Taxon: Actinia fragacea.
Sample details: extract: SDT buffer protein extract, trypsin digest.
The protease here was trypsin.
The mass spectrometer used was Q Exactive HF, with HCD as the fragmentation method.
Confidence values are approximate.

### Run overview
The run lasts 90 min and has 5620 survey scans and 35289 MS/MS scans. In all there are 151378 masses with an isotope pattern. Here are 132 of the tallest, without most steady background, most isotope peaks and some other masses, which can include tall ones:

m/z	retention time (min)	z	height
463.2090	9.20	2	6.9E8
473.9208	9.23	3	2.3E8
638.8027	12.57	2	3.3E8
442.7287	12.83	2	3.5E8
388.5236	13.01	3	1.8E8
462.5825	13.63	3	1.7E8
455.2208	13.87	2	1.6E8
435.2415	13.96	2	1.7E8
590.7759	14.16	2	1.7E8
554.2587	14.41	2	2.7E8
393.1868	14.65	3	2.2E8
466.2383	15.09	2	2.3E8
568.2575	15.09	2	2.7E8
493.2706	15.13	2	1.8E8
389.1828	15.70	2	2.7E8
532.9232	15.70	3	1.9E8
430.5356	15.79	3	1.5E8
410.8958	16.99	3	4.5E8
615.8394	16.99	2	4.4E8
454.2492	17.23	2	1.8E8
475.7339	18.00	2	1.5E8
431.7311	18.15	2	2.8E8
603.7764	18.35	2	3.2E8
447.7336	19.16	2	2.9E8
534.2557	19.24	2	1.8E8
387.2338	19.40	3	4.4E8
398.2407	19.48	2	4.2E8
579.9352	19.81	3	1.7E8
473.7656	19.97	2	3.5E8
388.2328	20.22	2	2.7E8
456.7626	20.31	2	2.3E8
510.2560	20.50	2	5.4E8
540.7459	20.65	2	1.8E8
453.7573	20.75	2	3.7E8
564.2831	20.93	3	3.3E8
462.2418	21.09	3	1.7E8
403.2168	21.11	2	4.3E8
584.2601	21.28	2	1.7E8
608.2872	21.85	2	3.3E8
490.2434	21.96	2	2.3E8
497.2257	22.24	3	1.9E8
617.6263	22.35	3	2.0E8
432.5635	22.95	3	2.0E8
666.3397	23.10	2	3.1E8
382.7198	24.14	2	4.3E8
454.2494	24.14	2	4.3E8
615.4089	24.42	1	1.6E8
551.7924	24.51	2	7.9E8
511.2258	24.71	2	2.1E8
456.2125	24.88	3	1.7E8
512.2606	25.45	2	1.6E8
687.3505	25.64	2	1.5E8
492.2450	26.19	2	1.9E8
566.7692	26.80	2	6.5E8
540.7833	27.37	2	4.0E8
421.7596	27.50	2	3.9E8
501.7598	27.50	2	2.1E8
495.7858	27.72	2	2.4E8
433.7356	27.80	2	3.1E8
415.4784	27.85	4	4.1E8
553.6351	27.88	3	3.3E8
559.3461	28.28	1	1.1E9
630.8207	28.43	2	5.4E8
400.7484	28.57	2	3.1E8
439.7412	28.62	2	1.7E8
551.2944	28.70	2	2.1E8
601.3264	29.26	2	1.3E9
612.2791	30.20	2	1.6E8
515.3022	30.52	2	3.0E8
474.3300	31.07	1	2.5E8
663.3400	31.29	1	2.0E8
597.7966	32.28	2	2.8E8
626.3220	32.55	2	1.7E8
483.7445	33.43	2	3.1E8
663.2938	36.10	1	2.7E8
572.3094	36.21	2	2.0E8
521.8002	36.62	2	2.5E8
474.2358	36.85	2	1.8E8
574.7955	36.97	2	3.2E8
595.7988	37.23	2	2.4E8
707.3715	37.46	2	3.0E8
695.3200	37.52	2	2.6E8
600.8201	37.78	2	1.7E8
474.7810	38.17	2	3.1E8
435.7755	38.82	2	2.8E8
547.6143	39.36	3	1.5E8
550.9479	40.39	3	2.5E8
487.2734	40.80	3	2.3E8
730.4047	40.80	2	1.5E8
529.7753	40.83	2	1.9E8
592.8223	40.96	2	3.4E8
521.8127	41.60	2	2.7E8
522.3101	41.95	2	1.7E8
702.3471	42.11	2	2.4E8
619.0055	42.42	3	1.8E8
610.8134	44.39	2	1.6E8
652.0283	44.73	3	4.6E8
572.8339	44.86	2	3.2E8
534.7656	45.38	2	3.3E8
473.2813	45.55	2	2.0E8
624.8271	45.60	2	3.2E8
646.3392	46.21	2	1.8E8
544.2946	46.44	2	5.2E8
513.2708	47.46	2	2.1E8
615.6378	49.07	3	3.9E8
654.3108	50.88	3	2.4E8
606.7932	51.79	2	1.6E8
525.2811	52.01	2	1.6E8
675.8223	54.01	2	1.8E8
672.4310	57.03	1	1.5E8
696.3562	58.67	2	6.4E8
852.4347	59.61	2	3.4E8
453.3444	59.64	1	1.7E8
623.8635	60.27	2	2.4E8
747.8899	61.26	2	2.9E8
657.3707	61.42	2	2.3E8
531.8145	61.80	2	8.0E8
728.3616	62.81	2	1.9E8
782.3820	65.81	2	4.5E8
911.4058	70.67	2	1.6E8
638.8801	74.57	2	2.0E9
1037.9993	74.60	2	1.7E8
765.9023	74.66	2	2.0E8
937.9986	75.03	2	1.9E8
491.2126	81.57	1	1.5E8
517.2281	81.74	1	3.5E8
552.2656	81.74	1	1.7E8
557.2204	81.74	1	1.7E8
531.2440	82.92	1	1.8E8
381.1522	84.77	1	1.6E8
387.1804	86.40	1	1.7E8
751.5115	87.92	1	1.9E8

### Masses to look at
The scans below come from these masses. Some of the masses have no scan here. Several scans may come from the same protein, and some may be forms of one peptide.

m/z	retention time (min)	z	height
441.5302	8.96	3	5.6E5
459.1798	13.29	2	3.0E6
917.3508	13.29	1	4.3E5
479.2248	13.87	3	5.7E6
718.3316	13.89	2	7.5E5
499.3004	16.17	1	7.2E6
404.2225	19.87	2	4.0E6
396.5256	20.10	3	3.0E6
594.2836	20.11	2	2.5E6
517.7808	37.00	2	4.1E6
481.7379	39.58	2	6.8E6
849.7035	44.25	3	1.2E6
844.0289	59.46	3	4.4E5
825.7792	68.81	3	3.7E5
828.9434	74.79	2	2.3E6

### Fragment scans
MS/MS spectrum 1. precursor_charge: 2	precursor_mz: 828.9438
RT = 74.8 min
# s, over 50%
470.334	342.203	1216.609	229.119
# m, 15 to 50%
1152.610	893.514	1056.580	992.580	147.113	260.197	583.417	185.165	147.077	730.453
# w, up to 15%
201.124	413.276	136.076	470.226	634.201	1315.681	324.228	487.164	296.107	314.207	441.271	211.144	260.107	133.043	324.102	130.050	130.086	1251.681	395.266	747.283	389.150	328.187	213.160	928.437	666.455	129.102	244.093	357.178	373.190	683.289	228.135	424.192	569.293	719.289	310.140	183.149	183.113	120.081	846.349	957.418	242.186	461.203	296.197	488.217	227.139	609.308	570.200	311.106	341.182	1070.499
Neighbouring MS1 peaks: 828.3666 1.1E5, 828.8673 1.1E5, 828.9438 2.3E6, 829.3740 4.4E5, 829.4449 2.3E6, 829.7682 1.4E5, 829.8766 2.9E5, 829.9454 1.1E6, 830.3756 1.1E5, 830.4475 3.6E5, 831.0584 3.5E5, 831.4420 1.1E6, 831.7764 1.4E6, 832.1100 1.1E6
Putative peptide: LDLVC[Carbamidomethyl]YYM[Oxidation]LPIIK
Probability: 99%
Protein: Prosaposin-like (LOC116306814, A0A6P8IZZ5, Actinia tenebrosa)
Fragment annotation:
  129.102 y1-H2O
  130.086 y1-NH3
  133.043 immonium C(cam)
  136.076 immonium Y
  147.113 y1
  183.149 internal-LP-CO
  185.165 internal-LV-CO
  201.124 a2
  211.144 internal-LP
  213.160 internal-LV
  229.119 b2
  242.186 y2-H2O
  260.107 internal-VC[Carbamidomethyl]
  260.197 y2
  296.107 internal-C[Carbamidomethyl]Y-CO
  311.106 internal-YM[Oxidation]
  314.207 a3
  324.102 internal-C[Carbamidomethyl]Y
  324.228 internal-LPI
  328.187 internal-DLV
  342.203 b3
  373.190 internal-LVC[Carbamidomethyl]
  413.276 a4
  424.192 internal-YM[Oxidation]L
  441.271 b4
  470.334 y4
  487.164 internal-C[Carbamidomethyl]YY
  488.217 internal-DLVC[Carbamidomethyl]
  583.417 y5
  634.201 internal-C[Carbamidomethyl]YYM[Oxidation]
  666.455 y6-CH4SO
  730.453 y6
  893.514 y7
  992.580 y8-CH4SO
  1056.580 y8
  1152.610 y9-CH4SO
  1216.609 y9
  1251.681 y10-CH4SO
  1315.681 y10

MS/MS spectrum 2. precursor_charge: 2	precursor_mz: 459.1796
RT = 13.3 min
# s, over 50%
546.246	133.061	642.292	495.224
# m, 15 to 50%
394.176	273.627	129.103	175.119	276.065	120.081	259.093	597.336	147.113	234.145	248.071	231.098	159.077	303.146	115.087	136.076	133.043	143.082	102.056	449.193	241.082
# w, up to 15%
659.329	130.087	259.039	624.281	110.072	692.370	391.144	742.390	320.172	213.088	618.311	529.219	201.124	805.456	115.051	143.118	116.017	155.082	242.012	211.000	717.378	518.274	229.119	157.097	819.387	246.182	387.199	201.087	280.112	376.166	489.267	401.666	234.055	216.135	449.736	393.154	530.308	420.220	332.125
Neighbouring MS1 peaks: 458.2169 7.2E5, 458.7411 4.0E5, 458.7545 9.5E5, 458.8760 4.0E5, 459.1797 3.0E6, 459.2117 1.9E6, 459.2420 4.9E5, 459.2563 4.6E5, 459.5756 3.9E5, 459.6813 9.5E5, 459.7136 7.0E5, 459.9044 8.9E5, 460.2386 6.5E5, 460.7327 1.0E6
Putative peptide: DC[Carbamidomethyl]FTC[Carbamidomethyl]SK
Probability: 98%
Protein: Testin-like (LOC116301241, A0A6P8IHD7, Actinia tenebrosa)
Fragment annotation:
  120.081 immonium F
  129.103 y1-H2O
  130.087 y1-NH3
  133.043 immonium C(cam)
  147.113 y1
  216.135 y2-H2O
  234.145 y2
  248.071 a2
  276.065 b2
  376.166 y3-H2O
  393.154 y6-NH3^2+
  394.176 y3
  401.666 y6^2+
  495.224 y4
  624.281 y5-H2O
  642.292 y5

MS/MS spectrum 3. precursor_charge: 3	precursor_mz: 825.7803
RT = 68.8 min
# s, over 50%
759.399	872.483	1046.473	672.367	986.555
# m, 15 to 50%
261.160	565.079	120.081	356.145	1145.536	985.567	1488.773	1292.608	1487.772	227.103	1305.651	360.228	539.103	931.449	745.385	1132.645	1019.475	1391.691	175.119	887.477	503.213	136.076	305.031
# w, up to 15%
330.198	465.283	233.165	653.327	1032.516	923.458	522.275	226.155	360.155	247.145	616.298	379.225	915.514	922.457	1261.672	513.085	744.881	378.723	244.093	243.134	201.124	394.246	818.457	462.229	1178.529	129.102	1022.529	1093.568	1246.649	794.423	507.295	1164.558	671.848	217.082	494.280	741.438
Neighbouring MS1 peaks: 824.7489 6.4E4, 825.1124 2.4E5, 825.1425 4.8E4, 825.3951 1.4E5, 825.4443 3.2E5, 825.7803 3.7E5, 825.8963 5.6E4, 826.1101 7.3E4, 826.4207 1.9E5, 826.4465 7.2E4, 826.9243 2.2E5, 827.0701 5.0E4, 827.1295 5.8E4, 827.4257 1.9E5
Putative peptide: APKPAPPPMVPEEFLISPITGER as its M+2 isotope
Probability: 99%
Protein: Splicing factor 3A subunit 1 (LOC116294800, A0A6P8HPL6, Actinia tenebrosa)
Fragment annotation:
  120.081 immonium F
  175.119 y1
  201.124 internal-IS
  226.155 internal-PK
  227.103 internal-PE
  233.165 internal-FL-CO
  261.160 internal-FL
  330.198 b7^2+
  356.145 internal-PEE
  378.723 b8^2+
  379.225 b8^2+ 13C
  394.246 b4
  462.229 y4
  465.283 b5
  503.213 internal-PEEF
  522.275 internal-PPPMV
  616.298 internal-PEEFL
  672.367 y6
  744.881 b14^2+
  745.385 b14^2+ 13C
  759.399 y7
  872.483 y8
  887.477 b9
  985.567 y9
  986.555 b10
  1132.645 y10
  1261.672 y11
  1487.772 y13
  1488.773 y13 13C

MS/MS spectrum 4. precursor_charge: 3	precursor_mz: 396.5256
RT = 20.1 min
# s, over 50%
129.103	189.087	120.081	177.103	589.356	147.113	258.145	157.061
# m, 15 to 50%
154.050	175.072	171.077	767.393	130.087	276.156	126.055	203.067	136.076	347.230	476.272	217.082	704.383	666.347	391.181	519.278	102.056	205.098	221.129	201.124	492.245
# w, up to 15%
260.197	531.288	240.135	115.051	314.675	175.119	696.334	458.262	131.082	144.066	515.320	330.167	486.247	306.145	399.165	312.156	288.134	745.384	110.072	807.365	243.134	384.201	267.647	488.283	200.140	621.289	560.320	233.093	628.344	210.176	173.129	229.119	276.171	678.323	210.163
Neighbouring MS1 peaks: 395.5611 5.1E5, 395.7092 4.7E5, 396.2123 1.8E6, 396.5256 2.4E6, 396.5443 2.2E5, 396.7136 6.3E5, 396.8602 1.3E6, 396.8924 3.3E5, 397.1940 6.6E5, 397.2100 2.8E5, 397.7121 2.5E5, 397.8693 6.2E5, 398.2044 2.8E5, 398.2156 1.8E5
Putative peptide: SEGFTFKDEK
Probability: 99%
Protein: Testin-like (LOC116301241, A0A6P8IHD7, Actinia tenebrosa)
Fragment annotation:
  102.056 immonium E
  120.081 immonium F
  129.103 y1-H2O
  130.087 y1-NH3
  147.113 y1
  189.087 a2
  217.082 b2
  258.145 y2-H2O
  276.156 y2
  288.134 internal-GFT-H2O
  306.145 internal-GFT
  384.201 y6^2+
  391.181 y3
  486.247 y8^2+
  492.245 internal-TFKD
  519.278 y4
  666.347 y5
  767.393 y6

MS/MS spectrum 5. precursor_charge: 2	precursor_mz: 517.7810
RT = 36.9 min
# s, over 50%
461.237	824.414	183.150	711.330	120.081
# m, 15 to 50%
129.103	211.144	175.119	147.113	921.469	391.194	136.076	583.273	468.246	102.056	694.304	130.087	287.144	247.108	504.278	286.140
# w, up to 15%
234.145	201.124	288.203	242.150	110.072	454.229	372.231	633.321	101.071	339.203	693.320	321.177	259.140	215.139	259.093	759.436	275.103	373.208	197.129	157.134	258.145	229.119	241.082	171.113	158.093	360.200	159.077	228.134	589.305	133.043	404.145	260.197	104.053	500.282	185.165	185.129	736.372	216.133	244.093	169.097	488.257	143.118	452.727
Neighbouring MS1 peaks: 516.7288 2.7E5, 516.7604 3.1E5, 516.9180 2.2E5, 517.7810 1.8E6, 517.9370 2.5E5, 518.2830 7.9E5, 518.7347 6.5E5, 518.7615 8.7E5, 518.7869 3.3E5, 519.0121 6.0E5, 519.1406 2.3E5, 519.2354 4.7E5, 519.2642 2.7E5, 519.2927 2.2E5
Putative peptide: LPLQDFSSK
Probability: 99%
Protein: Testin-like (LOC116301241, A0A6P8IHD7, Actinia tenebrosa)
Fragment annotation:
  101.071 immonium Q
  120.081 immonium F
  129.103 y1-H2O
  130.087 y1-NH3
  147.113 y1
  183.150 a2
  211.144 b2
  216.133 y2-H2O
  234.145 y2
  242.150 internal-LQ
  244.093 internal-QD
  321.177 y3
  339.203 internal-PLQ
  452.727 y8-NH3^2+
  454.229 internal-PLQD
  461.237 y8^2+
  468.246 y4
  583.273 y5
  693.320 y6-H2O
  694.304 y6-NH3
  711.330 y6
  824.414 y7
  921.469 y8

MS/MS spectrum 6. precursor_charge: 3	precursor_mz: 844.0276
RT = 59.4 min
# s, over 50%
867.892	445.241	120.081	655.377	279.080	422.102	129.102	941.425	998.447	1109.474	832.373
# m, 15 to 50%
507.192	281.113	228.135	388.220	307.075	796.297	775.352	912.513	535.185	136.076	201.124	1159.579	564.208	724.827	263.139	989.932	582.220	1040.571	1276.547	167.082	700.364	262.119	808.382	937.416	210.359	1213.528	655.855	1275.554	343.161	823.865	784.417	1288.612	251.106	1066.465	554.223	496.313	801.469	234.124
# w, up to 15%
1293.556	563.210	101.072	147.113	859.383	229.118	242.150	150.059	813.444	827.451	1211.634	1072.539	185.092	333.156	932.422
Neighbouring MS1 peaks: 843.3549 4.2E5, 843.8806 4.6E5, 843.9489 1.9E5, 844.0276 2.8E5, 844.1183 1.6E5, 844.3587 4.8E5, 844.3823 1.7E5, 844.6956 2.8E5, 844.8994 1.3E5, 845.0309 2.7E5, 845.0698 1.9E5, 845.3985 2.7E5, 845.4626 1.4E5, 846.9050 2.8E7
Putative peptide: C[Pyro-carbamidomethyl]YDLNFANTC[Carbamidomethyl]ESC[Carbamidomethyl]KEPIGPGSK
Probability: 75%
Protein: Testin-like (LOC116301241, A0A6P8IHD7, Actinia tenebrosa), if the peptide is right
Fragment annotation:
  120.081 immonium F
  129.102 y1-H2O
  136.076 immonium Y
  147.113 y1
  201.124 internal-DL-CO
  228.135 internal-LN
  229.118 internal-DL
  234.124 internal-NF-CO
  262.119 internal-NF
  279.080 a2
  307.075 b2
  333.156 internal-NFA
  343.161 internal-DLN
  388.220 y4
  422.102 b3
  445.241 y5
  507.192 a4
  535.185 b4
  655.377 y7
  724.827 y13^2+
  775.352 y14^2+
  784.417 y8
  796.297 b6
  823.865 y15-NH3^2+
  832.373 y15^2+
  859.383 y16-NH3^2+
  867.892 y16^2+
  912.513 y9
  932.422 y17-H2O^2+
  941.425 y17^2+
  989.932 y18-NH3^2+
  998.447 y18^2+
  1072.539 y10
  1159.579 y11
  1288.612 y12

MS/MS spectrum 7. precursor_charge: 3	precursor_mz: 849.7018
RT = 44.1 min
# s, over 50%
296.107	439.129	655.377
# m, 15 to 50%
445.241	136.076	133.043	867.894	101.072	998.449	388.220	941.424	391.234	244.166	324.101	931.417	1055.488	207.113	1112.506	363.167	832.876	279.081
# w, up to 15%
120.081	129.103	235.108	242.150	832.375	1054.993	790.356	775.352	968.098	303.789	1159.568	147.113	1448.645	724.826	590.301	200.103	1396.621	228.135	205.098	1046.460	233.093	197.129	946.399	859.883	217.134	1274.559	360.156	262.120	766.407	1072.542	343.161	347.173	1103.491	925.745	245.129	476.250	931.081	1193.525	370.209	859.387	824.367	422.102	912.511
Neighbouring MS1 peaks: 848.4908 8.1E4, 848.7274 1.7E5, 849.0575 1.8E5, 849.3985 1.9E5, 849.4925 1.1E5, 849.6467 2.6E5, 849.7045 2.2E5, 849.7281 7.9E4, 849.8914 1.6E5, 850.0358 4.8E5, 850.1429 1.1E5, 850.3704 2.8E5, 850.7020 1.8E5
Putative peptide: C[Carbamidomethyl]YDLNFANTC[Carbamidomethyl]ESC[Carbamidomethyl]KEPIGPGSK
Probability: 99%
Protein: Testin-like (LOC116301241, A0A6P8IHD7, Actinia tenebrosa)
Fragment annotation:
  120.081 immonium F
  129.103 y1-H2O
  133.043 a1
  136.076 immonium Y
  147.113 y1
  228.135 internal-LN
  262.120 internal-NF
  296.107 a2
  324.101 b2
  343.161 internal-DLN
  370.209 y4-H2O
  388.220 y4
  439.129 b3
  445.241 y5
  655.377 y7
  724.826 y13^2+
  766.407 y8-H2O
  775.352 y14^2+
  832.375 y15^2+
  832.876 y15^2+ 13C
  859.387 y16-NH3^2+
  859.883 y16-NH3^2+ 13C
  867.894 y16^2+
  912.511 y9
  941.424 y17^2+
  998.449 y18^2+
  1054.993 y19^2+
  1055.488 y19^2+ 13C
  1072.542 y10
  1103.491 y20-H2O^2+
  1112.506 y20^2+
  1159.568 y11
  1448.645 y13

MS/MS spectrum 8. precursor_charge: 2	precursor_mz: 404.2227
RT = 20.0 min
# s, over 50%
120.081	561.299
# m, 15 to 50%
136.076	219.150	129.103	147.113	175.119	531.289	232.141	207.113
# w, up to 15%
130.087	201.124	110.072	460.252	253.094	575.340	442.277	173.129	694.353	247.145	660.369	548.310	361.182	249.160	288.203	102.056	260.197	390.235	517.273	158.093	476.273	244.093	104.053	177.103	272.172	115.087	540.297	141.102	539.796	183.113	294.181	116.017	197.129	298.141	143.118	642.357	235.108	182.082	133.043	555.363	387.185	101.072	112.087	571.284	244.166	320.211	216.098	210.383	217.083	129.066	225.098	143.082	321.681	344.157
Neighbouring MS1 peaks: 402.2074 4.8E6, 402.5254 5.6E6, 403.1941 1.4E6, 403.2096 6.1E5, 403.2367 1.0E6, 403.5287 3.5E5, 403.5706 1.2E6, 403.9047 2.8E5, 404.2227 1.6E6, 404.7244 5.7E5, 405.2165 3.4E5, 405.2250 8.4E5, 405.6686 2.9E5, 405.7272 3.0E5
Putative peptide: FVTVEGR
Probability: 99%
Protein: Testin-like (LOC116301241, A0A6P8IHD7, Actinia tenebrosa)
Fragment annotation:
  102.056 immonium E
  112.087 immonium R-NH3
  120.081 immonium F
  158.093 y1-NH3
  173.129 internal-VT-CO
  175.119 y1
  183.113 internal-VT-H2O
  201.124 internal-VT
  219.150 a2
  232.141 y2
  247.145 b2
  321.681 y6-H2O^2+
  344.157 y3-NH3
  361.182 y3
  387.185 internal-TVEG
  460.252 y4
  561.299 y5
  642.357 y6-H2O
  660.369 y6

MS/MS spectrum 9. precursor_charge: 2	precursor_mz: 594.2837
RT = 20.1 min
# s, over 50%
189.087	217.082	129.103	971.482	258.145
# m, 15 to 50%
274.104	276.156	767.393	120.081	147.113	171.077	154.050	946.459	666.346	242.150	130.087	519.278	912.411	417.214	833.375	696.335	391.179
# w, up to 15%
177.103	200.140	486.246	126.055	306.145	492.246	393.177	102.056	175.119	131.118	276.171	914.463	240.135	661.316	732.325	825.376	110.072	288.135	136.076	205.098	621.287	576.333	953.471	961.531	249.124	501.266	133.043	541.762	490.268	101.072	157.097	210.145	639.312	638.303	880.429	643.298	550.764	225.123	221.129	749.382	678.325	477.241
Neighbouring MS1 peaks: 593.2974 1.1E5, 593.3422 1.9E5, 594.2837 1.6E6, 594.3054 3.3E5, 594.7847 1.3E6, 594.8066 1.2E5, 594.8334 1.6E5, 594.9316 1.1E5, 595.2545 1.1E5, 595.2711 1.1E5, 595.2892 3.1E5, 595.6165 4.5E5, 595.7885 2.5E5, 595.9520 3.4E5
The same neutral mass as scan 4, at another charge and at about the same time. Recurring here: that scan's b2, y1, y2, y3, y4, y5, y6 and y8^2+.
Putative peptide: SEGFTFKDEK
Probability: 99%
Protein: Testin-like (LOC116301241, A0A6P8IHD7, Actinia tenebrosa)
Fragment annotation:
  102.056 immonium E
  120.081 immonium F
  129.103 y1-H2O
  130.087 y1-NH3
  147.113 y1
  177.103 internal-GF-CO
  189.087 a2
  205.098 internal-GF
  217.082 b2
  221.129 internal-FT-CO
  249.124 internal-FT
  258.145 y2-H2O
  274.104 b3
  276.156 y2
  276.171 internal-FK
  288.135 internal-GFT-H2O
  306.145 internal-GFT
  391.179 y3
  477.241 y8-H2O^2+
  486.246 y8^2+
  492.246 internal-TFKD
  501.266 y4-H2O
  519.278 y4
  541.762 y9-H2O^2+
  550.764 y9^2+
  666.346 y5
  749.382 y6-H2O
  767.393 y6
  912.411 b8
  914.463 y7
  953.471 y8-H2O
  971.482 y8

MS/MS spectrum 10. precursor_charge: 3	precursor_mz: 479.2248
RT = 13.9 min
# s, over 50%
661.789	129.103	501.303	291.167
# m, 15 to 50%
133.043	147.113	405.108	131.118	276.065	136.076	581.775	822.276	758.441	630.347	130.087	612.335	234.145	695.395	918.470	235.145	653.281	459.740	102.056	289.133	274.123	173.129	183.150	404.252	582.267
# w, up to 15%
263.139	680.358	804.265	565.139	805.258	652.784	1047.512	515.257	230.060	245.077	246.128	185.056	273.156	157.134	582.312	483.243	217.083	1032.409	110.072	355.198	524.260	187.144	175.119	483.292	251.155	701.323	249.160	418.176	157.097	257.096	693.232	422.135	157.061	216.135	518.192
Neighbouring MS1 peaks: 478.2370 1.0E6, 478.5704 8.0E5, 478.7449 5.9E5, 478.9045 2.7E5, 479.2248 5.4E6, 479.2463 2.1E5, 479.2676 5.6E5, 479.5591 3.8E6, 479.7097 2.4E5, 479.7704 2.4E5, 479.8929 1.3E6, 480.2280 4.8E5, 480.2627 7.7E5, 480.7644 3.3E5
Putative peptide: IC[Carbamidomethyl]DEC[Carbamidomethyl]KEPIGSK
Probability: 99%
Protein: Testin-like (LOC116301241, A0A6P8IHD7, Actinia tenebrosa)
Fragment annotation:
  102.056 immonium E
  129.103 y1-H2O
  130.087 y1-NH3
  133.043 immonium C(cam)
  147.113 y1
  216.135 y2-H2O
  217.083 internal-DE-CO
  234.145 y2
  245.077 internal-DE
  246.128 a2
  251.155 y5^2+
  273.156 y3-H2O
  274.123 b2
  276.065 internal-C[Carbamidomethyl]D
  289.133 internal-C[Carbamidomethyl]K
  291.167 y3
  355.198 internal-KEP
  404.252 y4
  405.108 internal-C[Carbamidomethyl]DE
  418.176 internal-EC[Carbamidomethyl]K
  459.740 y8^2+
  483.292 y5-H2O
  501.303 y5
  515.257 y9-H2O^2+
  518.192 b4
  524.260 y9^2+
  565.139 internal-C[Carbamidomethyl]DEC[Carbamidomethyl]
  581.775 y10^2+
  612.335 y6-H2O
  630.347 y6
  652.784 y11-H2O^2+
  653.281 y11-NH3^2+
  661.789 y11^2+
  758.441 y7
  918.470 y8
  1032.409 b8
  1047.512 y9

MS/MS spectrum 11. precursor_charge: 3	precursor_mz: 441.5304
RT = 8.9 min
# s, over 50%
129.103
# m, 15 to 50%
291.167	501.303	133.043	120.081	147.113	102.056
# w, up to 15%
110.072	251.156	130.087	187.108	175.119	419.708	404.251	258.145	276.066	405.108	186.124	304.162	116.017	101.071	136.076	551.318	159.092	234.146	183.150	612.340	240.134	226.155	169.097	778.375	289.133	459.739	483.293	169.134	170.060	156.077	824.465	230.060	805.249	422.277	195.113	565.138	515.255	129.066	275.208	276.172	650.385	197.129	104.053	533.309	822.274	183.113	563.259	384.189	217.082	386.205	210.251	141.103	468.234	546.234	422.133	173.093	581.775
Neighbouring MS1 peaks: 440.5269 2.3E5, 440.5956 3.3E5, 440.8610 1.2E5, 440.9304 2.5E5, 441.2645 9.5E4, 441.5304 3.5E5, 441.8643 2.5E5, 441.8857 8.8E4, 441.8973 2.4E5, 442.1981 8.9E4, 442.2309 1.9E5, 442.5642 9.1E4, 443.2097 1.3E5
Relative to scan 10, this peptide measures about 113.08 Da lighter. Shared peaks include that scan's y1, y2, y3, y4, y5, y5^2+, y8^2+ and y10^2+. Moved by the same mass: that scan's b4 to 405.108 (b3 here).
Putative peptide: C[Carbamidomethyl]DEC[Carbamidomethyl]KEPIGSK
Probability: 99%
Protein: Testin-like (LOC116301241, A0A6P8IHD7, Actinia tenebrosa)
Fragment annotation:
  102.056 immonium E
  129.103 y1-H2O
  130.087 y1-NH3
  133.043 a1
  147.113 y1
  234.146 y2
  240.134 internal-IGS-H2O
  251.156 y5^2+
  258.145 internal-IGS
  276.066 b2
  291.167 y3
  404.251 y4
  405.108 b3
  459.739 y8^2+
  483.293 y5-H2O
  501.303 y5
  515.255 y9-H2O^2+
  565.138 b4
  581.775 y10^2+
  612.340 y6-H2O
  805.249 b6-NH3
  822.274 b6

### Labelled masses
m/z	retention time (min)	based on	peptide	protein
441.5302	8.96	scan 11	C[Carbamidomethyl]DEC[Carbamidomethyl]KEPIGSK	Testin-like (A0A6P8IHD7)
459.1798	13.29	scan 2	DC[Carbamidomethyl]FTC[Carbamidomethyl]SK	Testin-like (A0A6P8IHD7)
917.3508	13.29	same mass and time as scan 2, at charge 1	DC[Carbamidomethyl]FTC[Carbamidomethyl]SK	Testin-like (A0A6P8IHD7)
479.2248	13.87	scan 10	IC[Carbamidomethyl]DEC[Carbamidomethyl]KEPIGSK	Testin-like (A0A6P8IHD7)
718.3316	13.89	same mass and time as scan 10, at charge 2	IC[Carbamidomethyl]DEC[Carbamidomethyl]KEPIGSK	Testin-like (A0A6P8IHD7)
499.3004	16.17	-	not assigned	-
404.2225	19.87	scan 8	FVTVEGR	Testin-like (A0A6P8IHD7)
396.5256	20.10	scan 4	SEGFTFKDEK	Testin-like (A0A6P8IHD7)
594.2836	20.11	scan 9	SEGFTFKDEK	Testin-like (A0A6P8IHD7)
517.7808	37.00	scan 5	LPLQDFSSK	Testin-like (A0A6P8IHD7)
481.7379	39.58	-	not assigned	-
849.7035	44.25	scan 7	C[Carbamidomethyl]YDLNFANTC[Carbamidomethyl]ESC[Carbamidomethyl]KEPIGPGSK	Testin-like (A0A6P8IHD7)
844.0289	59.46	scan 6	C[Pyro-carbamidomethyl]YDLNFANTC[Carbamidomethyl]ESC[Carbamidomethyl]KEPIGPGSK (uncertain)	Testin-like (A0A6P8IHD7), if the peptide is right
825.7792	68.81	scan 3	APKPAPPPMVPEEFLISPITGER as its M+2 isotope	Splicing factor 3A subunit 1 (A0A6P8HPL6)
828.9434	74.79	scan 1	LDLVC[Carbamidomethyl]YYM[Oxidation]LPIIK	Prosaposin-like (A0A6P8IZZ5)

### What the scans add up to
- Scans 2, 4, 5, 7, 8, 9, 10 and 11: 7 peptides of Testin-like (LOC116301241, A0A6P8IHD7, Actinia tenebrosa). These scans cover residues 145-153, 297-303, 309-330, 355-364, 406-417 and 523-529 of its 553 residues. Scan 6 may belong here too.